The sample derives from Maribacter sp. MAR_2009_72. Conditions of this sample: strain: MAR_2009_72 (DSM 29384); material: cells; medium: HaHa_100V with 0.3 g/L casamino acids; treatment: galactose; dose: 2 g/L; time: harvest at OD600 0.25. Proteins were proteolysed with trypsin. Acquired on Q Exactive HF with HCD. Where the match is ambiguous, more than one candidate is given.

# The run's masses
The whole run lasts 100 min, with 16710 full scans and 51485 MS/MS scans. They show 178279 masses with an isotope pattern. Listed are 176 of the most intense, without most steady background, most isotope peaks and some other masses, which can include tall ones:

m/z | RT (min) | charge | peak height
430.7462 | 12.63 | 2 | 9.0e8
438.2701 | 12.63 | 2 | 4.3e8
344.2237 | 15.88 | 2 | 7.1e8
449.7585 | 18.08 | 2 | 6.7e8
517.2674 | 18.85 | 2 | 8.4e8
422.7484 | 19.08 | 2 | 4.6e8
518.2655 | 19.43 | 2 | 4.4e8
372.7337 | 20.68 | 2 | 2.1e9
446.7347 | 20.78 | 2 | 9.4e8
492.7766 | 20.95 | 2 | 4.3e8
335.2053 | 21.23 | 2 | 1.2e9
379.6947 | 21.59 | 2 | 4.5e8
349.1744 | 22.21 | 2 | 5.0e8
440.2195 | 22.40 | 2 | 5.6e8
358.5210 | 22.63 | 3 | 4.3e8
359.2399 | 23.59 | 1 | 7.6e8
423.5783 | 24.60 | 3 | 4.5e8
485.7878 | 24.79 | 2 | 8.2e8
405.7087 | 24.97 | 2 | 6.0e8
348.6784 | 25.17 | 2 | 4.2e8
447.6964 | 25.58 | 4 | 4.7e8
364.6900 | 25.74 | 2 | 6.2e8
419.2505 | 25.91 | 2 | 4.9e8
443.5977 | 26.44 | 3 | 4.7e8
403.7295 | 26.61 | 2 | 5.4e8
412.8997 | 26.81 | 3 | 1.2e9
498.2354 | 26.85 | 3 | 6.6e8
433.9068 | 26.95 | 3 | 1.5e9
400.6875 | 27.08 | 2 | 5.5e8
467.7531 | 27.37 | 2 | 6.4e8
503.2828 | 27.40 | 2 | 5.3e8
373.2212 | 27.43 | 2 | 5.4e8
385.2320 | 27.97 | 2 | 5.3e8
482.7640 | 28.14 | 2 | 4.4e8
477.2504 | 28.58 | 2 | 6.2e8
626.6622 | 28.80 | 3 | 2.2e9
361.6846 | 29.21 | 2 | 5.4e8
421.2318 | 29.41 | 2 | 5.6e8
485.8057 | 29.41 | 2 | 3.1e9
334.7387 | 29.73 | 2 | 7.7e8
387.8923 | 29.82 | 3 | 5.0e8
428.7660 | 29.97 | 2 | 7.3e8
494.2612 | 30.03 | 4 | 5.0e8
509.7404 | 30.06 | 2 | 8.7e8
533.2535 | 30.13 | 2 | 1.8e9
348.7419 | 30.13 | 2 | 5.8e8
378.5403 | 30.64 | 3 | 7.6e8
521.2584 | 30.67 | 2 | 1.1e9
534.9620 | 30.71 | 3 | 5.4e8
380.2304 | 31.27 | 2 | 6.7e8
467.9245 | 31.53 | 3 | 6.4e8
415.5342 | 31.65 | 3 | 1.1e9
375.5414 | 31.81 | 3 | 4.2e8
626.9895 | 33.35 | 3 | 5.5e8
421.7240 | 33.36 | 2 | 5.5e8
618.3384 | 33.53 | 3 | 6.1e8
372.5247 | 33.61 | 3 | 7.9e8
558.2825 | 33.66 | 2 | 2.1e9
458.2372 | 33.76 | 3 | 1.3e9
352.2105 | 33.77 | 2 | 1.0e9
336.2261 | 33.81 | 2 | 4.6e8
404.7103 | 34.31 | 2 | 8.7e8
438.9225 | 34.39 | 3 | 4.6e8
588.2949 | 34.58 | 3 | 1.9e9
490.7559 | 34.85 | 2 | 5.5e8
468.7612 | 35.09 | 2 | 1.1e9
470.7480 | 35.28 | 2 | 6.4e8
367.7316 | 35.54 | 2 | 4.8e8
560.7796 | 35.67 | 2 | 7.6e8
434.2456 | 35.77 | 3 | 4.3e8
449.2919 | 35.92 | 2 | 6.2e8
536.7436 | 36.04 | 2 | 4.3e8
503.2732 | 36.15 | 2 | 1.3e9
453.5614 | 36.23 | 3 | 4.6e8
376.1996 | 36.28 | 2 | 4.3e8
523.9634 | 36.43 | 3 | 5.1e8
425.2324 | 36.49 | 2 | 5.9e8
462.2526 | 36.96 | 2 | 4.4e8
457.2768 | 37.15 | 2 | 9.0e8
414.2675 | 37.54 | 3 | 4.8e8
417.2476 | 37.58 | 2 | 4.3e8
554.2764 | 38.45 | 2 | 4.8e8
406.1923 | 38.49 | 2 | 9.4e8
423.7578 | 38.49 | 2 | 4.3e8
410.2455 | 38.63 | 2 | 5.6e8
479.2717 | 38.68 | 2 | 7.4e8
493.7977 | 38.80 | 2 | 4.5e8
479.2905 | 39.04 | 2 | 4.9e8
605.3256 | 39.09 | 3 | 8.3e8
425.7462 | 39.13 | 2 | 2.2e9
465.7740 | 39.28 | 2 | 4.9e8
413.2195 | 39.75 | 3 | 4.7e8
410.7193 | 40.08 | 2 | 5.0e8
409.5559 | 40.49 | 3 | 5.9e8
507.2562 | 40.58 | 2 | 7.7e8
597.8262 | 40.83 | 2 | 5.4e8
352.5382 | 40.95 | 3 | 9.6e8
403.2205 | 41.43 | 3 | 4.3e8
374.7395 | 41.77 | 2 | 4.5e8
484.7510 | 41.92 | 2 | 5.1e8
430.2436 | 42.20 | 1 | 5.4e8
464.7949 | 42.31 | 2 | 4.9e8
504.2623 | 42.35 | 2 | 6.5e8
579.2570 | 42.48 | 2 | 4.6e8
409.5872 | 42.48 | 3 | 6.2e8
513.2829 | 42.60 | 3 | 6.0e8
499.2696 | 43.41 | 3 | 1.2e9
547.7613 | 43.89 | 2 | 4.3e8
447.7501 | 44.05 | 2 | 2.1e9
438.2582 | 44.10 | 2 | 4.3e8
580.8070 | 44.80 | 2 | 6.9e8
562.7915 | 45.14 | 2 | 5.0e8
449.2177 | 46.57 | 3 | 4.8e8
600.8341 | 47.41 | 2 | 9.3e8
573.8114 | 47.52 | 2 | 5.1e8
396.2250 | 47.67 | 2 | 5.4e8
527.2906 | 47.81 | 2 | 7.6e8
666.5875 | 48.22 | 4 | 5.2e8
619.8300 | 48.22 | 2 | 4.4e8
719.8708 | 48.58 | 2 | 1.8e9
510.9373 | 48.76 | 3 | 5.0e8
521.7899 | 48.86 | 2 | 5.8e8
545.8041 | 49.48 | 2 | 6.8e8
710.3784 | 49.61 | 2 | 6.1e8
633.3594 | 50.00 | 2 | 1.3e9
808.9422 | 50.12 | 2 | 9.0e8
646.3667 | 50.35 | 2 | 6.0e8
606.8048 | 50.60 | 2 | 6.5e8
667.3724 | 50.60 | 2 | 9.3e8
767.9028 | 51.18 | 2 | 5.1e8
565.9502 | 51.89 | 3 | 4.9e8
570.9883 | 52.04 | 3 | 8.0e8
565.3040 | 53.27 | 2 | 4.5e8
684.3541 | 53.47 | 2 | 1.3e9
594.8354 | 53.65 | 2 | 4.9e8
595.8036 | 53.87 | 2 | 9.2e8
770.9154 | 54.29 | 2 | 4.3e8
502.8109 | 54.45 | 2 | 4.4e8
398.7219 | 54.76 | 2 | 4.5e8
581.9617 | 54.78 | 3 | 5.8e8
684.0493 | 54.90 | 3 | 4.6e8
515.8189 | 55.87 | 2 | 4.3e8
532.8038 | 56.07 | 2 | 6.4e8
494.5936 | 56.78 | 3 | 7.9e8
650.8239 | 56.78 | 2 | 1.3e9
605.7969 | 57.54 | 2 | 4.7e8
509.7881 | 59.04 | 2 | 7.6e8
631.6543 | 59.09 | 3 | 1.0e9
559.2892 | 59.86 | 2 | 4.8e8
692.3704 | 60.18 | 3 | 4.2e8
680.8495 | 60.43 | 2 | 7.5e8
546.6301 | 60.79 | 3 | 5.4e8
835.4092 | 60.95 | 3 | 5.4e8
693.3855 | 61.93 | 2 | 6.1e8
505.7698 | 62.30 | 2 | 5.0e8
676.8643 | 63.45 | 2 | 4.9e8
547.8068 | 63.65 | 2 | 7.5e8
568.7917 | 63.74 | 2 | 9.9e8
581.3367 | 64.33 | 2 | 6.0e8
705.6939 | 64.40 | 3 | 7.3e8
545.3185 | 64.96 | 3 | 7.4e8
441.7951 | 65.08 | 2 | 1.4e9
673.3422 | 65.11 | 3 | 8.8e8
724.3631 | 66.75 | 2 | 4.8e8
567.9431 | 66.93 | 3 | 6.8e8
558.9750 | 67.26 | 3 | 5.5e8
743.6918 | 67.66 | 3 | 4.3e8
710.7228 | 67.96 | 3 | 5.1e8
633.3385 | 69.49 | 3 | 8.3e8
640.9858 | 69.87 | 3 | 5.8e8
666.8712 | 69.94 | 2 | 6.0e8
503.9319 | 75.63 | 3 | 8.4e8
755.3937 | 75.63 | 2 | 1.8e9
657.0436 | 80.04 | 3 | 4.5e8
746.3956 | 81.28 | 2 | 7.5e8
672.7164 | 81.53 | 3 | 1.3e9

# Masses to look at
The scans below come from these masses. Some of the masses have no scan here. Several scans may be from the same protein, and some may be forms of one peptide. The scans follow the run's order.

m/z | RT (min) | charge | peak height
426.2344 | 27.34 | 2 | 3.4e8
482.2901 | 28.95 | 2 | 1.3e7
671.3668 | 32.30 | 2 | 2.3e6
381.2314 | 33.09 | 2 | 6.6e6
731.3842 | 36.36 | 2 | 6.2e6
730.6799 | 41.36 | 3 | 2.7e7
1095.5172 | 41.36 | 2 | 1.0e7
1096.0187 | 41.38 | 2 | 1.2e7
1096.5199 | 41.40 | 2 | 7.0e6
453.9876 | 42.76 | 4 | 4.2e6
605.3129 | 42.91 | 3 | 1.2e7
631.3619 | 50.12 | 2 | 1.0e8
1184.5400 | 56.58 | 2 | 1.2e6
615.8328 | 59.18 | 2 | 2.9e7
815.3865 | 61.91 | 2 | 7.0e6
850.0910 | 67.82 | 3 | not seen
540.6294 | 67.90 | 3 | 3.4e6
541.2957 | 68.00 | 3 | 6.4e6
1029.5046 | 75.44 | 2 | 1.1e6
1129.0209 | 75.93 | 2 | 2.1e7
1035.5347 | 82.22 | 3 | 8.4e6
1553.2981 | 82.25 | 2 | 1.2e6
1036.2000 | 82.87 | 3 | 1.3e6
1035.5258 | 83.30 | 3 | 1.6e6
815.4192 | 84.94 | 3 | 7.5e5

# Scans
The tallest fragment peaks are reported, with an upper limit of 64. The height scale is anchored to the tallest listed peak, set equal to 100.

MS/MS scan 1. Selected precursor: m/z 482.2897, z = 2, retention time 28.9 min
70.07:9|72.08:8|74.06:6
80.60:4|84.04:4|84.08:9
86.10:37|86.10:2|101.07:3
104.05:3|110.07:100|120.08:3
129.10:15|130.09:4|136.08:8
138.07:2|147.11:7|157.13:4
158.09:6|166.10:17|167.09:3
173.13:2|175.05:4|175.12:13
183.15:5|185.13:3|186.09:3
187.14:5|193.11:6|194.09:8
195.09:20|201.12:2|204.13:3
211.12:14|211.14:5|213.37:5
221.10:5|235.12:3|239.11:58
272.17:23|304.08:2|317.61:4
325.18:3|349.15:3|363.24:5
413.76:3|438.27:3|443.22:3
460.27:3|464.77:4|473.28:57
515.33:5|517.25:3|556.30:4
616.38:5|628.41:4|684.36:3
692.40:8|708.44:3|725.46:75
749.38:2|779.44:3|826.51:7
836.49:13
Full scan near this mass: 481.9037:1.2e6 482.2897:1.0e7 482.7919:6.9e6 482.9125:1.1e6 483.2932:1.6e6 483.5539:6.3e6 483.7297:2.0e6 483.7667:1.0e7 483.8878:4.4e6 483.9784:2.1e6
Peak annotations: 110.07 = immonium H | 725.46 = y6+ | 239.11 = b2+ | 473.28 = prec-H2O++ | 86.10 = immonium L/I | 211.12 = a2+ | 175.12 = y1+ | 70.07 = immonium P | 826.51 = y7+ | 158.09 = y1-NH3+ | 74.06 = immonium T | 221.10 = b2-H2O+ | 363.24 = y6++ | 515.33 = y4+ | 211.14 = PL internal | 183.15 = PL-CO internal | 628.41 = y5+ | 438.27 = PLNI internal | 708.44 = y6-NH3+ | 325.18 = PLN internal | 413.76 = y7++
Putative peptide: HTPLNIIR, confident, 99%

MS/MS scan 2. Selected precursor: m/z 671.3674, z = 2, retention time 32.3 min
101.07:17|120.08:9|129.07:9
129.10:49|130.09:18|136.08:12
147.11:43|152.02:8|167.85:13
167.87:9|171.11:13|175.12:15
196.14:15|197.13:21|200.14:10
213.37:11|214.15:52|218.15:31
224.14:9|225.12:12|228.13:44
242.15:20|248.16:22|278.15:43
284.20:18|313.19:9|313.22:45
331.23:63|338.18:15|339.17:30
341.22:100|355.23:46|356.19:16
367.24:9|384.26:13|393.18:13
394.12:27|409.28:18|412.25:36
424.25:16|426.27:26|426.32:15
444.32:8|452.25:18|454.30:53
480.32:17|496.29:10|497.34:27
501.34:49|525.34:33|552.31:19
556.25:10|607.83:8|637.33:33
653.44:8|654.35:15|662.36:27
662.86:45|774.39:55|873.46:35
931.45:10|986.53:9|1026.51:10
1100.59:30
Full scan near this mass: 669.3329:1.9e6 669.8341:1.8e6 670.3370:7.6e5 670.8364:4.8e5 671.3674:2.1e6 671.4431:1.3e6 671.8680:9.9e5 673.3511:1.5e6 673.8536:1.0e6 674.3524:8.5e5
Peak annotations: 341.22 = INI internal | 774.39 = y7+ | 214.15 = a2+ | 129.10 = y1-H2O+ | 662.86 = prec-NH3++ | 147.11 = y1+ | 873.46 = y8+ | 637.33 = y6+ | 1100.59 = y10+ | 339.17 = b3-NH3+ | 662.36 = prec-H2O++ | 248.16 = y2+ | 242.15 = b2+ | 130.09 = y1-NH3+ | 452.25 = b4-NH3+ | 101.07 = a1+ | 356.19 = b3+ | 338.18 = b3-H2O+ | 225.12 = b2-NH3+ | 120.08 = immonium F | 224.14 = b2-H2O+ | 986.53 = y9+
Putative peptide: QINIVHGANFTK, confident, 99%

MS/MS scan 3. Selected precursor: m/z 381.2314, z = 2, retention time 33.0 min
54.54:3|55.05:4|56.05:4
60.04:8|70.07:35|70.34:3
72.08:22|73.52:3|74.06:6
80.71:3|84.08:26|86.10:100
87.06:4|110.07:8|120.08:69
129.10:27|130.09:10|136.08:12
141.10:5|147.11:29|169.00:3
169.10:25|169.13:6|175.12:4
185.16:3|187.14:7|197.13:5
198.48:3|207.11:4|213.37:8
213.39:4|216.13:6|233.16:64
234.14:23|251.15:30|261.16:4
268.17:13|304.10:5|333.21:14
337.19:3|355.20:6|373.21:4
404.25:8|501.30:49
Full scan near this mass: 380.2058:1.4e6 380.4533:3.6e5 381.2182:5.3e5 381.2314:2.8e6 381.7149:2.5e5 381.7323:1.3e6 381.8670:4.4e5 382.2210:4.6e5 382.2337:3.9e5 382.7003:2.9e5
Peak annotations: 86.10 = immonium L/I | 120.08 = immonium F | 233.16 = a2+ | 501.30 = y5+ | 70.07 = immonium P | 251.15 = y5++ | 147.11 = y1+ | 129.10 = y1-H2O+ | 84.08 = immonium K-NH3 | 169.10 = PA internal | 234.14 = y2+ | 72.08 = immonium V | 333.21 = y3+ | 268.17 = PAV internal | 130.09 = y1-NH3+ | 404.25 = y4+ | 60.04 = immonium S | 216.13 = y2-H2O+ | 355.20 = PAVS internal | 141.10 = PA-CO internal | 261.16 = b2+
Putative peptide: LFPAVSK, fairly confident, 85%; alternatively other, doubtful, 15%

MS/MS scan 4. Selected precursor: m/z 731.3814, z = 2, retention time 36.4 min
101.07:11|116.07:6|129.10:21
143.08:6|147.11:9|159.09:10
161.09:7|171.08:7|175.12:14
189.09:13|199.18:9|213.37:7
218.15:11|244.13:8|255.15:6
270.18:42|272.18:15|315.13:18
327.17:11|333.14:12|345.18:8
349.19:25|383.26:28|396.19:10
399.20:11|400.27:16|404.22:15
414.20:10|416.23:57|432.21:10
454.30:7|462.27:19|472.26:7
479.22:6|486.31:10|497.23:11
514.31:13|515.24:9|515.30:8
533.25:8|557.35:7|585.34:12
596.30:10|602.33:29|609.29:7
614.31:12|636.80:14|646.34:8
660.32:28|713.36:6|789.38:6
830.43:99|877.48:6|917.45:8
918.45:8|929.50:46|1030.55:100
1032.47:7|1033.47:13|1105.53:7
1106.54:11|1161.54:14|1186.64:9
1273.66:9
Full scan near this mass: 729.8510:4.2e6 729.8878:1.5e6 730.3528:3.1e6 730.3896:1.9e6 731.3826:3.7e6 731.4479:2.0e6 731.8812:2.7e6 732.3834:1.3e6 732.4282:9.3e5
Peak annotations: 1030.55 = y10+ | 830.43 = y8+ | 416.23 = y4+ | 929.50 = y9+ | 602.33 = y6+ | 315.13 = b4-H2O+ | 404.22 = a5+ | 175.12 = y1+ | 189.09 = b2+ | 333.14 = b4+ | 614.31 = b7-H2O+ | 399.20 = y4-NH3+ | 414.20 = b5-H2O+ | 432.21 = b5+ | 1186.64 = y12+ | 533.25 = b6+ | 345.18 = TSGV internal | 515.30 = y5+ | 244.13 = SGV internal | 161.09 = a2+ | 171.08 = b2-H2O+ | 713.36 = y7-H2O+
Putative peptide: STSGVTVVESVPGSR, confident, 99%

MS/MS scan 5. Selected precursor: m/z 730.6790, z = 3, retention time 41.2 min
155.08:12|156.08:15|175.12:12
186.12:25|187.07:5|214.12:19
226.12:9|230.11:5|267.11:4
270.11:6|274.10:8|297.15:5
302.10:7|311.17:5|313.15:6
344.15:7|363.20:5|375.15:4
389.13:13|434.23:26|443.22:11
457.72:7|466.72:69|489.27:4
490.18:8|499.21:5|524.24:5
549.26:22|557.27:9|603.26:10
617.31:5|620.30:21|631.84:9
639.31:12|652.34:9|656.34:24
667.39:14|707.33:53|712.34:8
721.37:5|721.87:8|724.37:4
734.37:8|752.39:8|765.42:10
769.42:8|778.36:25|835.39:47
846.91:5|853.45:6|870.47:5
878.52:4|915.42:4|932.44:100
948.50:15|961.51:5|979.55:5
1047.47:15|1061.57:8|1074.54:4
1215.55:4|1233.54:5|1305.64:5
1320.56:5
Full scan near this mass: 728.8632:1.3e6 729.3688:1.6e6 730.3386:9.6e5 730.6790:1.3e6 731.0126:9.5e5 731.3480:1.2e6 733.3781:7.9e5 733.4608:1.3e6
Peak annotations: 932.44 = y10+ | 466.72 = y10++ | 707.33 = y7+ | 835.39 = y9+ | 434.23 = y4+ | 186.12 = a2+ | 778.36 = y8+ | 656.34 = b6+ | 549.26 = y5+ | 620.30 = y6+ | 214.12 = b2+ | 1047.47 = y11+ | 389.13 = SGEN[Deamidated] internal | 639.31 = b6-NH3+ | 155.08 = PG internal | 175.12 = y1+ | 443.22 = b4+ | 226.12 = PGA internal | 557.27 = b5+ | 769.42 = b7+ | 274.10 = SGE internal | 752.39 = b7-NH3+ | 457.72 = y10-H2O++ | 344.15 = TQN internal | 302.10 = GEN[Deamidated] internal | 313.15 = PGAS internal | 270.11 = N[Deamidated]PG internal | 297.15 = b3-H2O+ | 524.24 = y11++ | 187.07 = GE internal | 230.11 = TQ internal | 363.20 = y3+ | 1233.54 = y13+ | 1320.56 = y14+ | 499.21 = PGASAD internal | 870.47 = b8+ | 915.42 = y10-NH3+ | 375.15 = TSGE internal
Putative peptide: NVTQNVLTSGEN[Deamidated]PGASADASTR, confident, 99%

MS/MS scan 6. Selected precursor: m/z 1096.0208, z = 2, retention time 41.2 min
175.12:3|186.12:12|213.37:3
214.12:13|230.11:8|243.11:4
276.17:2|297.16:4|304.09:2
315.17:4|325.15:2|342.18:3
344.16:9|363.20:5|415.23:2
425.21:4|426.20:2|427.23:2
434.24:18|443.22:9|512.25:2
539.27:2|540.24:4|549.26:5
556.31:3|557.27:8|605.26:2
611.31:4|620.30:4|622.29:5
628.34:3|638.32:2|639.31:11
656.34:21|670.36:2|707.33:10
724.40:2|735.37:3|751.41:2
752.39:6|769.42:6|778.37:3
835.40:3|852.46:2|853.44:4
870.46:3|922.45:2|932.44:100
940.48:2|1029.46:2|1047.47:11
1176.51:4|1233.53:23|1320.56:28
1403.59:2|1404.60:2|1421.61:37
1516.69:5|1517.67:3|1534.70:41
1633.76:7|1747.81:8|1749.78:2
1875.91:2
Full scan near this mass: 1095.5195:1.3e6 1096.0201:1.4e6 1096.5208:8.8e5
Peak annotations: 932.44 = y10+ | 1534.70 = y16+ | 1421.61 = y15+ | 1320.56 = y14+ | 1233.53 = y13+ | 656.34 = b6+ | 434.24 = y4+ | 214.12 = b2+ | 186.12 = a2+ | 1047.47 = y11+ | 639.31 = b6-NH3+ | 707.33 = y7+ | 443.22 = b4+ | 344.16 = TQN internal | 557.27 = b5+ | 1747.81 = y18+ | 230.11 = TQ internal | 1633.76 = y17+ | 769.42 = b7+ | 752.39 = b7-NH3+ | 363.20 = y3+ | 549.26 = y5+ | 1516.69 = y16-H2O+ | 315.17 = b3+ | 540.24 = b5-NH3+ | 620.30 = y6+ | 425.21 = b4-H2O+ | 853.44 = b8-NH3+ | 297.16 = b3-H2O+ | 1176.51 = y12+ | 243.11 = QN internal | 778.37 = y8+ | 342.18 = QNV internal | 1517.67 = y16-NH3+ | 175.12 = y1+ | 870.46 = b8+ | 940.48 = b9-NH3+ | 415.23 = a4+ | 638.32 = b6-H2O+ | 276.17 = y2+ | 426.20 = b4-NH3+ | 1404.60 = y15-H2O+ 13C | 1403.59 = y15-H2O+ | 751.41 = b7-H2O+ | 1029.46 = y11-H2O+ | 852.46 = b8-H2O+
Putative peptide: NVTQNVLTSGEN[Deamidated]PGASADASTR via the M+1 peak, fairly confident, 90%

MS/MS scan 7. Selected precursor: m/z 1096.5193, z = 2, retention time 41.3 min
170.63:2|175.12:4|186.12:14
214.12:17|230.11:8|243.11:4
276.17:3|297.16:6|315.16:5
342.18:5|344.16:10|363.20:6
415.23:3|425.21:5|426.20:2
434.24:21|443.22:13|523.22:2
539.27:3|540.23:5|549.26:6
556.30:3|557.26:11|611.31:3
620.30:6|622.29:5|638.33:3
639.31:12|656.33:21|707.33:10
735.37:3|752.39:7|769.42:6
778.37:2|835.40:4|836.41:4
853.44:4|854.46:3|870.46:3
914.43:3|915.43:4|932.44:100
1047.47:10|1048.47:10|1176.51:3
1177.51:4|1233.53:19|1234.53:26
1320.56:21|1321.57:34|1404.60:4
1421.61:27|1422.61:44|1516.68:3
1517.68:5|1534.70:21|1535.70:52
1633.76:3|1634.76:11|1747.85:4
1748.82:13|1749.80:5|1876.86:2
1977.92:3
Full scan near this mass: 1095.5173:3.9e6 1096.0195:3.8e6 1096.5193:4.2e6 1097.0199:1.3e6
Peak annotations: 932.44 = y10+ | 1535.70 = y16+ 13C | 1422.61 = y15+ 13C | 1321.57 = y14+ 13C | 1421.61 = y15+ | 1234.53 = y13+ 13C | 434.24 = y4+ | 656.33 = b6+ | 1534.70 = y16+ | 1320.56 = y14+ | 1233.53 = y13+ | 214.12 = b2+ | 186.12 = a2+ | 443.22 = b4+ | 639.31 = b6-NH3+ | 1634.76 = y17+ 13C | 557.26 = b5+ | 707.33 = y7+ | 344.16 = TQN internal | 1047.47 = y11+ | 230.11 = TQ internal | 752.39 = b7-NH3+ | 297.16 = b3-H2O+ | 549.26 = y5+ | 620.30 = y6+ | 769.42 = b7+ | 363.20 = y3+ | 1517.68 = y16-H2O+ 13C | 315.16 = b3+ | 342.18 = QNV internal | 425.21 = b4-H2O+ | 1177.51 = y12+ 13C | 853.44 = b8-NH3+ | 243.11 = QN internal | 915.43 = y10-H2O+ 13C | 175.12 = y1+ | 1633.76 = y17+ | 638.33 = b6-H2O+ | 276.17 = y2+ | 415.23 = a4+ | 914.43 = y10-H2O+ | 1176.51 = y12+ | 870.46 = b8+ | 1516.68 = y16-H2O+ | 778.37 = y8+
Putative peptide: NVTQNVLTSGEN[Deamidated]PGASADASTR via the M+2 peak, fairly confident, 90%

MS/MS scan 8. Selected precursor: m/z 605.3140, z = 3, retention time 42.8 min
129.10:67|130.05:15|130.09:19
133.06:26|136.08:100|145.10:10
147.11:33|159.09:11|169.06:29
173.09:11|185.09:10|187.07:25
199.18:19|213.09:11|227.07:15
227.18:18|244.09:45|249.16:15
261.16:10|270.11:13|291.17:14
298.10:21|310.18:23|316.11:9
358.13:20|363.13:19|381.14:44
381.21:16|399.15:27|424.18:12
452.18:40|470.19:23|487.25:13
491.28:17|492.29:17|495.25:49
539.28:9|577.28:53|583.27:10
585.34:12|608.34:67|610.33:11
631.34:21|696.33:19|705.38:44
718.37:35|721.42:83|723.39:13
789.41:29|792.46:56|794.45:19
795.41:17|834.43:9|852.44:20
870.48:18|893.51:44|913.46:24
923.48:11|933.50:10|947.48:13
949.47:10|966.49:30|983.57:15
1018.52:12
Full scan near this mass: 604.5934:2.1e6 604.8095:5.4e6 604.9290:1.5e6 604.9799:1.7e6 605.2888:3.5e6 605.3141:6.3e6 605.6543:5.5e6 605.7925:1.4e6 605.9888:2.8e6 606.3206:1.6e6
Peak annotations: 136.08 = immonium Y | 129.10 = y1-H2O+ | 147.11 = y1+ | 696.33 = b6+ | 130.09 = y1-NH3+ | 795.41 = b7+ | 947.48 = y8+ | 1018.52 = y9+ | 585.34 = y5+ | 949.47 = b9-H2O+
Putative peptide: KAYFEGVATNFHTLSK via the M+1 peak, leaning, 65%; alternatively other, doubtful, 35%

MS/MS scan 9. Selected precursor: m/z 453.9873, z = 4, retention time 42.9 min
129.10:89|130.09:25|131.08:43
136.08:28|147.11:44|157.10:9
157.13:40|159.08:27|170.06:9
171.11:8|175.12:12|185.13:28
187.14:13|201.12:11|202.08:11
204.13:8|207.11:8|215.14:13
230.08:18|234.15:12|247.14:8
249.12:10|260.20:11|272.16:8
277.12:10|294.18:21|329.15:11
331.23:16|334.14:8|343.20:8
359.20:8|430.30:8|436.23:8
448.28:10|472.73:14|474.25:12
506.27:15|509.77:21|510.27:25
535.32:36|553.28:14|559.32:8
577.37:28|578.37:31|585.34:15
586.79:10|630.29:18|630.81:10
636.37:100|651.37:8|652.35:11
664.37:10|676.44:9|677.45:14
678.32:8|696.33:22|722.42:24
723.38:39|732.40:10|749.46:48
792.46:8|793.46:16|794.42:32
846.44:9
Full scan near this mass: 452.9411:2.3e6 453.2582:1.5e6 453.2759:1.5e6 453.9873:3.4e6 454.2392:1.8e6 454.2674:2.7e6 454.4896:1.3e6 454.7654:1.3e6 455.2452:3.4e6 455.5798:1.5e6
Peak annotations: 129.10 = y1-H2O+ | 147.11 = y1+ | 136.08 = immonium Y | 510.27 = b4+ | 130.09 = y1-NH3+ | 696.33 = b6+ | 509.77 = y9++ | 585.34 = y5+ | 234.15 = y2+ | 474.25 = y8++ | 732.40 = y6+ | 448.28 = y4+ | 846.44 = y7+ | 678.32 = b6-H2O+
Putative peptide: KAYFEGVATNFHTLSK, confident, 99%
Further peaks fit a co-eluting peptide: SAITGAIFK/2 at m/z 454.27, with 159.08 = b2+ | 272.16 = b3+ | 294.18 = y2+ | 535.32 = y5+ | 636.37 = y6+ | 749.46 = y7+

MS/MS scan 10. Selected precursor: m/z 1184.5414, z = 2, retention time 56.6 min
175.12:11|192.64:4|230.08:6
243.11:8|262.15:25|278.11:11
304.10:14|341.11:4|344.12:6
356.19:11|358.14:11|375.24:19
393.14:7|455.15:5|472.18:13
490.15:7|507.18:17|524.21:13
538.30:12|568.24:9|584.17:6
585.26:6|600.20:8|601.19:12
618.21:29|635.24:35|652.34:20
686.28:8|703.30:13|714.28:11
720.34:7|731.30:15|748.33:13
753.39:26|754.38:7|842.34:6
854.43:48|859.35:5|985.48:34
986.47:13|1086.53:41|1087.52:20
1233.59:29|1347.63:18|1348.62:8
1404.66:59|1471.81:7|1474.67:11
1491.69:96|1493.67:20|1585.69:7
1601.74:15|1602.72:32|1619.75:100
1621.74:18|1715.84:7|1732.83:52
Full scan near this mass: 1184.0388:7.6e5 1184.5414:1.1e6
Peak annotations: 1619.75 = y14+ | 1491.69 = y13+ | 1404.66 = y12+ | 1732.83 = y15+ | 854.43 = y7+ | 1086.53 = y9+ | 635.24 = b5+ | 985.48 = y8+ | 1602.72 = y14-NH3+ | 618.21 = b5-NH3+ | 1233.59 = y10+ | 753.39 = y6+ | 262.15 = y2+ | 652.34 = y5+ | 375.24 = y3+ | 1347.63 = y11+ | 507.18 = b4+ | 731.30 = b6-NH3+ | 1601.74 = y14-H2O+ | 748.33 = b6+ | 472.18 = NDNQ internal | 538.30 = y4+ | 175.12 = y1+ | 1474.67 = y13-NH3+ | 278.11 = b2+ | 358.14 = DNQ internal | 356.19 = NQI internal | 243.11 = NQ internal | 490.15 = b4-NH3+ | 393.14 = b3+ | 344.12 = NDN internal | 230.08 = ND internal | 859.35 = b7-NH3+
Putative peptide: YNDNQIQSGNFTMTTNYLSR via the M+1 peak, confident, 99%

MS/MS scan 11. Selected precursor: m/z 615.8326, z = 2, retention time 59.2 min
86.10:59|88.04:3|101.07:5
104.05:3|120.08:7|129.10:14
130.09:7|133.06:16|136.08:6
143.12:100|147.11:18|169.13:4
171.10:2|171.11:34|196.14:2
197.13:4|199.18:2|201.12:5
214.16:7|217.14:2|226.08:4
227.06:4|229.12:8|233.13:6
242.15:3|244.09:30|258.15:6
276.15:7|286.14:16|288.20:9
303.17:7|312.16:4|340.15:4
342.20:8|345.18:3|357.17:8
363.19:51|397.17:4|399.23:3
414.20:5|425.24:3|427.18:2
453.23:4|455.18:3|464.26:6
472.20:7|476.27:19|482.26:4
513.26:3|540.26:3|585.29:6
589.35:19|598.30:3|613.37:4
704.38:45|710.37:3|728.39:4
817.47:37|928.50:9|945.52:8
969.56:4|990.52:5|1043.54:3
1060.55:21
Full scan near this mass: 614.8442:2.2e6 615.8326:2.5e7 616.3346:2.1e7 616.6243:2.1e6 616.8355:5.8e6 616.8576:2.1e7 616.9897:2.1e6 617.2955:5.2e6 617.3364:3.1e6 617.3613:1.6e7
Peak annotations: 143.12 = a2+ | 86.10 = immonium L/I | 363.19 = y3+ | 704.38 = y6+ | 817.47 = y7+ | 171.11 = b2+ | 244.09 = DQ internal | 1060.55 = y9+ | 476.27 = y4+ | 589.35 = y5+ | 147.11 = y1+ | 286.14 = b3+ | 129.10 = y1-H2O+ | 928.50 = y8-NH3+ | 229.12 = LD internal | 342.20 = LDL internal | 945.52 = y8+ | 357.17 = LDQ internal | 472.20 = DQLD internal | 276.15 = y2+ | 214.16 = QL-CO internal | 130.09 = y1-NH3+ | 258.15 = a3+ | 464.26 = y8-H2O++ | 414.20 = b4+ | 101.07 = immonium Q | 201.12 = IS internal | 397.17 = b4-NH3+ | 88.04 = immonium D | 345.18 = y3-H2O+ | 242.15 = QL internal
Putative peptide: GLDQLDLISEK, confident, 99%

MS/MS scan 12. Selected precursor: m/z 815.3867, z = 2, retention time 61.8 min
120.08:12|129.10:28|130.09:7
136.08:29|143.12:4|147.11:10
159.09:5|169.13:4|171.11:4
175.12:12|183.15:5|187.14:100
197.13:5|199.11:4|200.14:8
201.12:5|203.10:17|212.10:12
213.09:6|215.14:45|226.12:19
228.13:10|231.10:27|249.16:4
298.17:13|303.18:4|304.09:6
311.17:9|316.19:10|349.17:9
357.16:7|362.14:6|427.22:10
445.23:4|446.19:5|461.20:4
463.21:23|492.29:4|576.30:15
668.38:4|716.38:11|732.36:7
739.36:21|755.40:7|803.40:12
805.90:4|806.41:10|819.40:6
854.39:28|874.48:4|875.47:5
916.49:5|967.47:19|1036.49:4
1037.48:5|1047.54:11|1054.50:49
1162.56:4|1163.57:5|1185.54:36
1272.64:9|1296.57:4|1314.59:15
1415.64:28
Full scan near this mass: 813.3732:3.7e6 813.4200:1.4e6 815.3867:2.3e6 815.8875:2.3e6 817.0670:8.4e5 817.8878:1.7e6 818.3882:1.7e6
Peak annotations: 187.14 = a2+ | 1054.50 = y9+ | 215.14 = b2+ | 1185.54 = y10+ | 136.08 = immonium Y | 854.39 = y7+ | 129.10 = y1-H2O+ | 1415.64 = y12+ | 231.10 = TE internal | 463.21 = y4+ | 739.36 = y6+ | 967.47 = y8+ | 203.10 = TE-CO internal | 1314.59 = y11+ | 576.30 = y5+ | 298.17 = b3-H2O+ | 147.11 = y1+ | 316.19 = b3+ | 427.22 = b4-H2O+ | 228.13 = LN internal | 349.17 = y3+ | 200.14 = LN-CO internal | 130.09 = y1-NH3+ | 213.09 = TE-H2O internal | 362.14 = TEM internal | 1037.48 = y9-NH3+ | 446.19 = y4-NH3+ | 201.12 = SL internal | 197.13 = b2-H2O+ | 1296.57 = y11-H2O+ | 461.20 = EMSL internal | 1036.49 = y9-H2O+ | 445.23 = b4+
Putative peptide: TLTEMSLDYLNSDK, confident, 99%

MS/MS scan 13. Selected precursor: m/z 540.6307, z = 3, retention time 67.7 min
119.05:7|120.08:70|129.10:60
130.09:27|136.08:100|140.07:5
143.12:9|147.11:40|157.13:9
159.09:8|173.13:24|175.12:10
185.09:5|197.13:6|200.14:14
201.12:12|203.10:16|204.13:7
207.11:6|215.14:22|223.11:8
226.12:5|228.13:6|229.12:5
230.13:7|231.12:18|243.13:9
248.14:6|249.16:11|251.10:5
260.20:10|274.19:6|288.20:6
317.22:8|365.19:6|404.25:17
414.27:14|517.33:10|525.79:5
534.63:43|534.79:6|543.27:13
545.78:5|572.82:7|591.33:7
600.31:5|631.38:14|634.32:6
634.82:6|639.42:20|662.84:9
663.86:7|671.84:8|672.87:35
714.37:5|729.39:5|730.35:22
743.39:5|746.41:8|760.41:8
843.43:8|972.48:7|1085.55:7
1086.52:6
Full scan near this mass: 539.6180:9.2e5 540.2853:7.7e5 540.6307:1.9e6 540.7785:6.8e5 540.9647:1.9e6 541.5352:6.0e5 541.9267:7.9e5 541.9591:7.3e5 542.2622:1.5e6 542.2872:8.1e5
Peak annotations: 120.08 = immonium F | 129.10 = y1-H2O+ | 534.63 = prec-H2O+++ | 147.11 = y1+ | 672.87 = y12++ | 130.09 = y1-NH3+ | 173.13 = SI-CO internal | 215.14 = LE-CO internal | 730.35 = b6-NH3+ | 404.25 = y4+ | 200.14 = NL-CO internal | 631.38 = y6+ | 543.27 = b9-H2O++ | 201.12 = SI internal | 260.20 = y2+ | 517.33 = y5+ | 243.13 = LE internal | 671.84 = b12-H2O++ | 843.43 = b7-NH3+ | 317.22 = y3+ | 746.41 = y13++ | 760.41 = y7+ | 572.82 = y10++ | 972.48 = b8-NH3+ | 1085.55 = b9-H2O+ | 228.13 = NL internal | 365.19 = b6-H2O++ | 248.14 = a2+ | 1086.52 = b9-NH3+ | 600.31 = b10-NH3++ | 229.12 = DL internal | 743.39 = y7-NH3+
Putative peptide: QFSIRDLENLSGIK, confident, 99%

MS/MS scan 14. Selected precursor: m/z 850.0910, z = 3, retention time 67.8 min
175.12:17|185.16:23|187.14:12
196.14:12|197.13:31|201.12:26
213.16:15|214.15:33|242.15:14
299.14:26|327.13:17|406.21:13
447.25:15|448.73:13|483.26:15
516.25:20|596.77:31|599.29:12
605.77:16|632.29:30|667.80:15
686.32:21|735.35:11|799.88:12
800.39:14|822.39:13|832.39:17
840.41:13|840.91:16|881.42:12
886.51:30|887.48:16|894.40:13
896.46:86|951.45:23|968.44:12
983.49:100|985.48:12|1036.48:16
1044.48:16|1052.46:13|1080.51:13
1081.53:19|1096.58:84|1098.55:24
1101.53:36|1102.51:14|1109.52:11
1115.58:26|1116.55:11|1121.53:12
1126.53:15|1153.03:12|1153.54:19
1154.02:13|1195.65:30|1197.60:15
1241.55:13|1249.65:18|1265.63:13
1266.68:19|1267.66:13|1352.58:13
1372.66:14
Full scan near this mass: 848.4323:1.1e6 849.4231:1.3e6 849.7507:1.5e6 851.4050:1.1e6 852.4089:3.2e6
Peak annotations: 983.49 = y9+ | 896.46 = y8+ | 1096.58 = y10+ | 596.77 = b12-H2O++ | 632.29 = b13-H2O++ | 1195.65 = y11+ | 686.32 = y6+ | 1266.68 = y12+ | 1249.65 = y12-NH3+ | 175.12 = y1+ | 605.77 = b12++ | 667.80 = b14-H2O++ | 483.26 = b5-H2O+ | 242.15 = AAV internal | 1052.46 = b10+ | 448.73 = y8++ | 599.29 = y5+
Putative peptide: DGSLKEM[Oxidation]FGAGTAAVISPISGFGYR via the M+1 peak, fairly confident, 90%

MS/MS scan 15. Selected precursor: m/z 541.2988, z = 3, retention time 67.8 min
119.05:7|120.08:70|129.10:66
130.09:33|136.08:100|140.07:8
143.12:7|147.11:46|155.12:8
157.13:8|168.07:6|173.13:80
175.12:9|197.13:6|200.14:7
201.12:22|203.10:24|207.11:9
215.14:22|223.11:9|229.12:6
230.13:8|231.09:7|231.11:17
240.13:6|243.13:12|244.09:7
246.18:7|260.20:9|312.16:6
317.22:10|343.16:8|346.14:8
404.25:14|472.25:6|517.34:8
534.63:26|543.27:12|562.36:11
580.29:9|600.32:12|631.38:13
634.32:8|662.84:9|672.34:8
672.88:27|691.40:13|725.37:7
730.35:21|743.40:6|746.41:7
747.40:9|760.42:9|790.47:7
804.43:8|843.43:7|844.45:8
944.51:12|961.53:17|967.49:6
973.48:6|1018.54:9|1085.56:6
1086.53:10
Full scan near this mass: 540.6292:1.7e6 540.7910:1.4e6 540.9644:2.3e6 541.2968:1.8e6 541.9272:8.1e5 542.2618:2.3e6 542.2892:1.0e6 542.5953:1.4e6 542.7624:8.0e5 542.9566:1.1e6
Peak annotations: 120.08 = immonium F | 129.10 = y1-H2O+ | 147.11 = y1+ | 130.09 = y1-NH3+ | 672.88 = y12++ | 534.63 = prec-H2O+++ | 730.35 = b6-NH3+ | 404.25 = y4+ | 631.38 = y6+ | 543.27 = b9-H2O++ | 1086.53 = b9-NH3+ | 317.22 = y3+ | 260.20 = y2+ | 760.42 = y7+ | 346.14 = b3-NH3+ | 672.34 = b12-NH3++ | 517.34 = y5+ | 843.43 = b7-NH3+ | 746.41 = y13++ | 743.40 = y7-NH3+ | 472.25 = SIRD internal | 1085.56 = b9-H2O+
Putative peptide: QFSIRDLENLSGIK via the M+2 peak, confident, 98%

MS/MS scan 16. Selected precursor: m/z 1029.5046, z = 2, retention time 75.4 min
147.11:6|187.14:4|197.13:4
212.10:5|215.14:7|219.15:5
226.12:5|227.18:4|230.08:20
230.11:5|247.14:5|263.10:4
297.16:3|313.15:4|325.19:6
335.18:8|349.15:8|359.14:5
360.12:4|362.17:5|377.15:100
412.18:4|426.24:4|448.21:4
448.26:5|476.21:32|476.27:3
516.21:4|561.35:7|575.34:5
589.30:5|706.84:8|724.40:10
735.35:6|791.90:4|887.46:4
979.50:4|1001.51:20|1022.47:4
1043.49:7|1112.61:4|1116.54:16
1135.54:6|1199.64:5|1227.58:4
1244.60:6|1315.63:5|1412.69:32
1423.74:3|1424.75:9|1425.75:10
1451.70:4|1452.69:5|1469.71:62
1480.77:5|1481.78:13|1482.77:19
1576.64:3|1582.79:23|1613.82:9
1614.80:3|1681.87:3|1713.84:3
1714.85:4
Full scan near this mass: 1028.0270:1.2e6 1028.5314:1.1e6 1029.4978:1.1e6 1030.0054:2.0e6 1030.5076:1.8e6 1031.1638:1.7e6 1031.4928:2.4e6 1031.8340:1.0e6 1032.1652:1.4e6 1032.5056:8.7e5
Peak annotations: 377.15 = b3+ | 1469.71 = y14+ | 476.21 = b4+ | 1412.69 = y13+ | 1582.79 = y15+ | 230.08 = b2+ | 1001.51 = y9+ | 1116.54 = y10+ | 724.40 = y6+ | 706.84 = y13++ | 349.15 = a3+ | 335.18 = y3+ | 561.35 = y5+ | 147.11 = y1+ | 735.35 = y14++ | 1244.60 = y11+ | 247.14 = FV internal | 1315.63 = y12+ | 226.12 = GPA internal | 448.26 = y4+ | 589.30 = b5+ | 362.17 = DFV internal | 219.15 = FV-CO internal | 359.14 = b3-H2O+ | 1452.69 = y14-NH3+ | 227.18 = LL internal | 263.10 = DF internal | 412.18 = PAQD internal | 1227.58 = y11-NH3+ | 360.12 = b3-NH3+ | 791.90 = y15++ | 887.46 = y7+ | 1451.70 = y14-H2O+ | 1681.87 = y16+ | 297.16 = PAQ internal
Putative peptide: NDFVIGPAQDGGYYLLGMK, confident, 99%

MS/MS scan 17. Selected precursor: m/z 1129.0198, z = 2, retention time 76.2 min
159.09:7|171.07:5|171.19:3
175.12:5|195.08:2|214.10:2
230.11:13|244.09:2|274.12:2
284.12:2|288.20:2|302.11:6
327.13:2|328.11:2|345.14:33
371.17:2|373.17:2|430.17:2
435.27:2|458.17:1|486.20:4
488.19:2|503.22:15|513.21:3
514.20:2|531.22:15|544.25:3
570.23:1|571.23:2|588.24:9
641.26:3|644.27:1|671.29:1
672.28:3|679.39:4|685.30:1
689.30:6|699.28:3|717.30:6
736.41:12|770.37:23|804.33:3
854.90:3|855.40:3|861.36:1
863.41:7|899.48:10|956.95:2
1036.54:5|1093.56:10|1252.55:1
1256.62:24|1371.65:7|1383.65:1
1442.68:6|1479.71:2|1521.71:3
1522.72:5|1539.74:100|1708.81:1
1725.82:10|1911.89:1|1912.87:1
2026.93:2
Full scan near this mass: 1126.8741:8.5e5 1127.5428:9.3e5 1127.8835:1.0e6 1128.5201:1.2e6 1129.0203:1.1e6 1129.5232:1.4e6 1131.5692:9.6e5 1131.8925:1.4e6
Peak annotations: nothing assigned
Putative peptide: not identified

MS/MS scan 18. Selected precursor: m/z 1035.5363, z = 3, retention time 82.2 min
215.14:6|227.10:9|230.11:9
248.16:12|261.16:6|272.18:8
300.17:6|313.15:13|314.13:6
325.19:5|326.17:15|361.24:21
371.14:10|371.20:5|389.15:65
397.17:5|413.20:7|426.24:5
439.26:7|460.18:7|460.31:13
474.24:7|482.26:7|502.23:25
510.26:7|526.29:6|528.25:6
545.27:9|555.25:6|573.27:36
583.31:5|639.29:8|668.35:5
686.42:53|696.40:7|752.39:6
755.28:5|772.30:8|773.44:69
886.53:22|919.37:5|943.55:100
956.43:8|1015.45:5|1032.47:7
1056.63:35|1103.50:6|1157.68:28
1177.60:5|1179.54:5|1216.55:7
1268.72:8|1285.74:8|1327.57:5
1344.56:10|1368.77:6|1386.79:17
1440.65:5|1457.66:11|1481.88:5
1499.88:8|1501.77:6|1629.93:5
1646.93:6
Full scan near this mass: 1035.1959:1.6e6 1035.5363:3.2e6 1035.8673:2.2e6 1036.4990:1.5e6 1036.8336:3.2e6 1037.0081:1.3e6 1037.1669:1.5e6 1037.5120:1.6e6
Peak annotations: 943.55 = y9+ | 773.44 = y7+ | 389.15 = b3+ | 686.42 = y6+ | 573.27 = b5+ | 1056.63 = y10+ | 1157.68 = y11+ | 502.23 = b4+ | 886.53 = y8+ | 361.24 = y3+ | 1386.79 = y13+ | 326.17 = PEV internal | 460.31 = y4+ | 248.16 = y2+ | 1457.66 = b13+ | 1344.56 = b12+ | 371.14 = b3-H2O+ | 227.10 = PE internal | 230.11 = TQ internal | 545.27 = a5+ | 272.18 = WI-CO internal | 1285.74 = y12+ | 1499.88 = y14+ | 1268.72 = y12-NH3+ | 474.24 = a4+ | 439.26 = PEVL internal | 1646.93 = y15+ | 555.25 = b5-H2O+ | 261.16 = LF internal | 1368.77 = y13-H2O+ | 300.17 = WI internal | 314.13 = SPE internal | 215.14 = LT internal | 1440.65 = b13-NH3+ | 1481.88 = y14-H2O+ | 668.35 = b6-H2O+ | 1629.93 = y15-NH3+
Putative peptide: SDWIALDDNGEQLFLTQTLGLSPEVLTK via the M+1 peak, confident, 99%

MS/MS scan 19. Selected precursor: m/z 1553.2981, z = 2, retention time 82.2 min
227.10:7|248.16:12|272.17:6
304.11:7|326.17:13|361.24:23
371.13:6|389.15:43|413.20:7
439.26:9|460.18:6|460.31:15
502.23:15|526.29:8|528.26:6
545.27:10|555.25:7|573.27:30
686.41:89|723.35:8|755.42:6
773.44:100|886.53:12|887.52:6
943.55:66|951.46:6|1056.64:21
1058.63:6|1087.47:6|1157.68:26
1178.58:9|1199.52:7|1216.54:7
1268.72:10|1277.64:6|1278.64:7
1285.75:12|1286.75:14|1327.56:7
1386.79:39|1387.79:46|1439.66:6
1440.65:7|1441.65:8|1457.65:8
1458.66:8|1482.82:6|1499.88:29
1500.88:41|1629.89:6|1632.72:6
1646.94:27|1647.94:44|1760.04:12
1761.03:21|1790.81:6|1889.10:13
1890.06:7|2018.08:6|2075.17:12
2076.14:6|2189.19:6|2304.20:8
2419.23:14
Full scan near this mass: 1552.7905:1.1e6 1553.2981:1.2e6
Peak annotations: 773.44 = y7+ | 686.41 = y6+ | 943.55 = y9+ | 1387.79 = y13+ 13C | 1647.94 = y15+ 13C | 389.15 = b3+ | 1500.88 = y14+ 13C | 1386.79 = y13+ | 573.27 = b5+ | 1499.88 = y14+ | 1646.94 = y15+ | 1157.68 = y11+ | 361.24 = y3+ | 1056.64 = y10+ | 460.31 = y4+ | 502.23 = b4+ | 1286.75 = y12+ 13C | 326.17 = PEV internal | 248.16 = y2+ | 1760.04 = y16+ | 1285.75 = y12+ | 886.53 = y8+ | 545.27 = a5+ | 1268.72 = y12-NH3+ | 439.26 = PEVL internal | 1458.66 = b13+ 13C | 1441.65 = b13-NH3+ 13C | 1457.65 = b13+ | 413.20 = SPEV internal | 227.10 = PE internal | 555.25 = b5-H2O+ | 1327.56 = b12-NH3+ | 1440.65 = b13-NH3+ | 755.42 = y7-H2O+ | 1087.47 = b10+ | 1439.66 = b13-H2O+ | 371.13 = b3-H2O+ | 1629.89 = y15-NH3+
Putative peptide: SDWIALDDNGEQLFLTQTLGLSPEVLTK via the M+2 peak, tentative, 50%; alternatively SDWIALDDN[Deamidated]GEQLFLTQTLGLSPEVLTK via the M+1 peak, doubtful, 20%; alternatively SDWIALDDNGEQ[Deamidated]LFLTQTLGLSPEVLTK via the M+1 peak, doubtful, 20%; alternatively SDWIALDDNGEQLFLTQ[Deamidated]TLGLSPEVLTK via the M+1 peak, doubtful, 5%
Deamidation and a 13C precursor both add about 1 Da.

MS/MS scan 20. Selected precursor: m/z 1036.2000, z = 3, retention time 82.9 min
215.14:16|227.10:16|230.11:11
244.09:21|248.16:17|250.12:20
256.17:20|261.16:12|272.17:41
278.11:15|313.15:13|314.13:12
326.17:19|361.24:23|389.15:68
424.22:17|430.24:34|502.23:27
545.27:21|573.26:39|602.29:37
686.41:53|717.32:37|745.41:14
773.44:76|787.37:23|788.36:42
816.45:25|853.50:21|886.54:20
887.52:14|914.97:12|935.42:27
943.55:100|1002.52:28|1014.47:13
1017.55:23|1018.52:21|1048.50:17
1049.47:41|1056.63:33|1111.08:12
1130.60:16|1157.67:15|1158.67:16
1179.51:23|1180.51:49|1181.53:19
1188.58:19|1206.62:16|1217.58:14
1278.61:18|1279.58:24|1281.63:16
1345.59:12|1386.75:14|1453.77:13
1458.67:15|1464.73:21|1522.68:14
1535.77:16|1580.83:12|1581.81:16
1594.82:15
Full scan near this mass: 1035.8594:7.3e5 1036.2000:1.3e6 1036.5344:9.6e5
Peak annotations: 943.55 = y9+ | 773.44 = y7+ | 389.15 = b3+ | 686.41 = y6+ | 573.26 = b5+ | 1056.63 = y10+ | 502.23 = b4+ | 361.24 = y3+ | 545.27 = a5+ | 326.17 = PEV internal | 248.16 = y2+ | 1158.67 = y11+ 13C | 1157.67 = y11+ | 1458.67 = b13+ | 314.13 = SPE internal
Putative peptide: SDWIALDDN[Deamidated]GEQLFLTQTLGLSPEVLTK via the M+2 peak, tentative, 50%; alternatively SDWIALDDNGEQLFLTQTLGLSPEVLTK via the M+3 peak, doubtful, 30%; alternatively other, doubtful, 20%
Deamidation and a 13C precursor both add about 1 Da.

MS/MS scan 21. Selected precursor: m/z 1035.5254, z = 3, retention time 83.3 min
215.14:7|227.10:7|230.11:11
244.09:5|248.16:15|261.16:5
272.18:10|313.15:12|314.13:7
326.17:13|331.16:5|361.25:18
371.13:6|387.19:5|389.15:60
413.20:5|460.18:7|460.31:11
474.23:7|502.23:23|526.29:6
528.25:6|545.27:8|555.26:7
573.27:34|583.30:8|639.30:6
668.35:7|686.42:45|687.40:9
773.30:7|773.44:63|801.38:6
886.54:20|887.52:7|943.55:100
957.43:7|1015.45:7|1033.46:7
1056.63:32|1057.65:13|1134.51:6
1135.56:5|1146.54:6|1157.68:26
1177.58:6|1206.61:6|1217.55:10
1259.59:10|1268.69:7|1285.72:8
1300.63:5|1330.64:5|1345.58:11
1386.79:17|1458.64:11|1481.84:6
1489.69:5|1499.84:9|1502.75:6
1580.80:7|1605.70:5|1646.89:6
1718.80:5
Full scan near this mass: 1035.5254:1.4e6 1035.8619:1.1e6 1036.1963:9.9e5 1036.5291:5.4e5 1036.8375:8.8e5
Peak annotations: 943.55 = y9+ | 773.44 = y7+ | 389.15 = b3+ | 686.42 = y6+ | 573.27 = b5+ | 1056.63 = y10+ | 1157.68 = y11+ | 502.23 = b4+ | 361.25 = y3+ | 1386.79 = y13+ | 248.16 = y2+ | 326.17 = PEV internal | 313.15 = TQT-H2O internal | 460.31 = y4+ | 230.11 = TQ internal | 1458.64 = b13+ | 545.27 = a5+ | 227.10 = PE internal | 474.23 = a4+ | 555.26 = b5-H2O+ | 668.35 = b6-H2O+ | 314.13 = SPE internal | 215.14 = LT internal | 801.38 = b7+ | 1481.84 = y14-H2O+ | 371.13 = b3-H2O+ | 1718.80 = b15+ | 1605.70 = b14+ | 261.16 = LF internal | 331.16 = TQT internal
Putative peptide: SDWIALDDN[Deamidated]GEQLFLTQTLGLSPEVLTK, fairly confident, 85%; alternatively SDWIALDDNGEQ[Deamidated]LFLTQTLGLSPEVLTK, doubtful, 10%
The site of the modification is ambiguous.

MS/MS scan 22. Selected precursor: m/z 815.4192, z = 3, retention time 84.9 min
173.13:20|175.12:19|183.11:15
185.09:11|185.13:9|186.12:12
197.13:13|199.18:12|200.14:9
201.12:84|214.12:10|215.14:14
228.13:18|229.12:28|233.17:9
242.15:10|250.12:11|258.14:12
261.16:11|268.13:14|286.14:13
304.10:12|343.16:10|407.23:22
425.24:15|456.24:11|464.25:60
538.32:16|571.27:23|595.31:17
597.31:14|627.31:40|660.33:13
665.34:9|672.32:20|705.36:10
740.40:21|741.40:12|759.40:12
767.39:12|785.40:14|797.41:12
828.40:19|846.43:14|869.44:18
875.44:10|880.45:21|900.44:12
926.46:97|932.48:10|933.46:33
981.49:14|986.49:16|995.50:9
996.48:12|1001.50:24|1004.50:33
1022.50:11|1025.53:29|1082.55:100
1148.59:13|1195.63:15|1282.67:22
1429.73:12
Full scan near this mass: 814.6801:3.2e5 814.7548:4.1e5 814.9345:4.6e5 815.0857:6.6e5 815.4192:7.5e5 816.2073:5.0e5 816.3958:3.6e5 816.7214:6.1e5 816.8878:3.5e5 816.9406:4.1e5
Peak annotations: 1082.55 = y10+ | 926.46 = y8+ | 201.12 = a2+ | 464.25 = y4+ | 627.31 = y5+ | 1025.53 = y9+ | 229.12 = b2+ | 571.27 = PSTVAD internal | 1282.67 = y12+ | 407.23 = y3+ | 740.40 = y6+ | 869.44 = y7+ | 595.31 = b6-H2O+ | 1195.63 = y11+ | 268.13 = PST-H2O internal | 215.14 = TL internal | 197.13 = TL-H2O internal | 286.14 = PST internal | 900.44 = b9+ | 1429.73 = y13+ | 258.14 = SLG internal | 456.24 = PSTVA internal | 185.09 = PS internal | 261.16 = LF internal | 214.12 = GVG internal | 343.16 = GVGE internal | 995.50 = b10-H2O+ | 233.17 = LF-CO internal
Putative peptide: DLPSTVADTLFSLGVGEIYGPYK via the M+2 peak, confident, 99%

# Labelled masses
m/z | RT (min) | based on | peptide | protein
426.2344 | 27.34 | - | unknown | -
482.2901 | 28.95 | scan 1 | HTPLNIIR | -
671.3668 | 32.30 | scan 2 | QINIVHGANFTK | -
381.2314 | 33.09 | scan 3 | LFPAVSK | -
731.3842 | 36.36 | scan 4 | STSGVTVVESVPGSR | -
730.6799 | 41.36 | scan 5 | NVTQNVLTSGEN[Deamidated]PGASADASTR | -
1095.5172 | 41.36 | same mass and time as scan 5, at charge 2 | NVTQNVLTSGEN[Deamidated]PGASADASTR | -
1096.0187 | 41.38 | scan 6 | NVTQNVLTSGEN[Deamidated]PGASADASTR via the M+1 peak | -
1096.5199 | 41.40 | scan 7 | NVTQNVLTSGEN[Deamidated]PGASADASTR via the M+2 peak | -
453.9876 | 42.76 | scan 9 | KAYFEGVATNFHTLSK | -
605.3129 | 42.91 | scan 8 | KAYFEGVATNFHTLSK via the M+1 peak (uncertain) | -
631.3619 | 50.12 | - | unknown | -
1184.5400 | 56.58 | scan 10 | YNDNQIQSGNFTMTTNYLSR via the M+1 peak | -
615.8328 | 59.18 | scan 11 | GLDQLDLISEK | -
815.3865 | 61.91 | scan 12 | TLTEMSLDYLNSDK | -
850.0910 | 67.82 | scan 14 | DGSLKEM[Oxidation]FGAGTAAVISPISGFGYR via the M+1 peak | -
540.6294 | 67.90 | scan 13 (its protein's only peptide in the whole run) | QFSIRDLENLSGIK | B12 binding domain-containing protein (A0A1H4PQH8) (rests on one peptide)
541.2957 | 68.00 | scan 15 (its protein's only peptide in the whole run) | QFSIRDLENLSGIK via the M+2 peak | B12 binding domain-containing protein (A0A1H4PQH8) (rests on one peptide)
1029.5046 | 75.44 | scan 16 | NDFVIGPAQDGGYYLLGMK | -
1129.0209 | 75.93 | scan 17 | unknown | -
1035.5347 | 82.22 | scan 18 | SDWIALDDNGEQLFLTQTLGLSPEVLTK via the M+1 peak | -
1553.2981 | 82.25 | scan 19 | SDWIALDDNGEQLFLTQTLGLSPEVLTK via the M+2 peak (uncertain) | -
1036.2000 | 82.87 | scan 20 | SDWIALDDN[Deamidated]GEQLFLTQTLGLSPEVLTK via the M+2 peak (uncertain) | -
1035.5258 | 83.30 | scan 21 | SDWIALDDN[Deamidated]GEQLFLTQTLGLSPEVLTK (site uncertain) | -
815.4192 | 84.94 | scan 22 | DLPSTVADTLFSLGVGEIYGPYK via the M+2 peak | -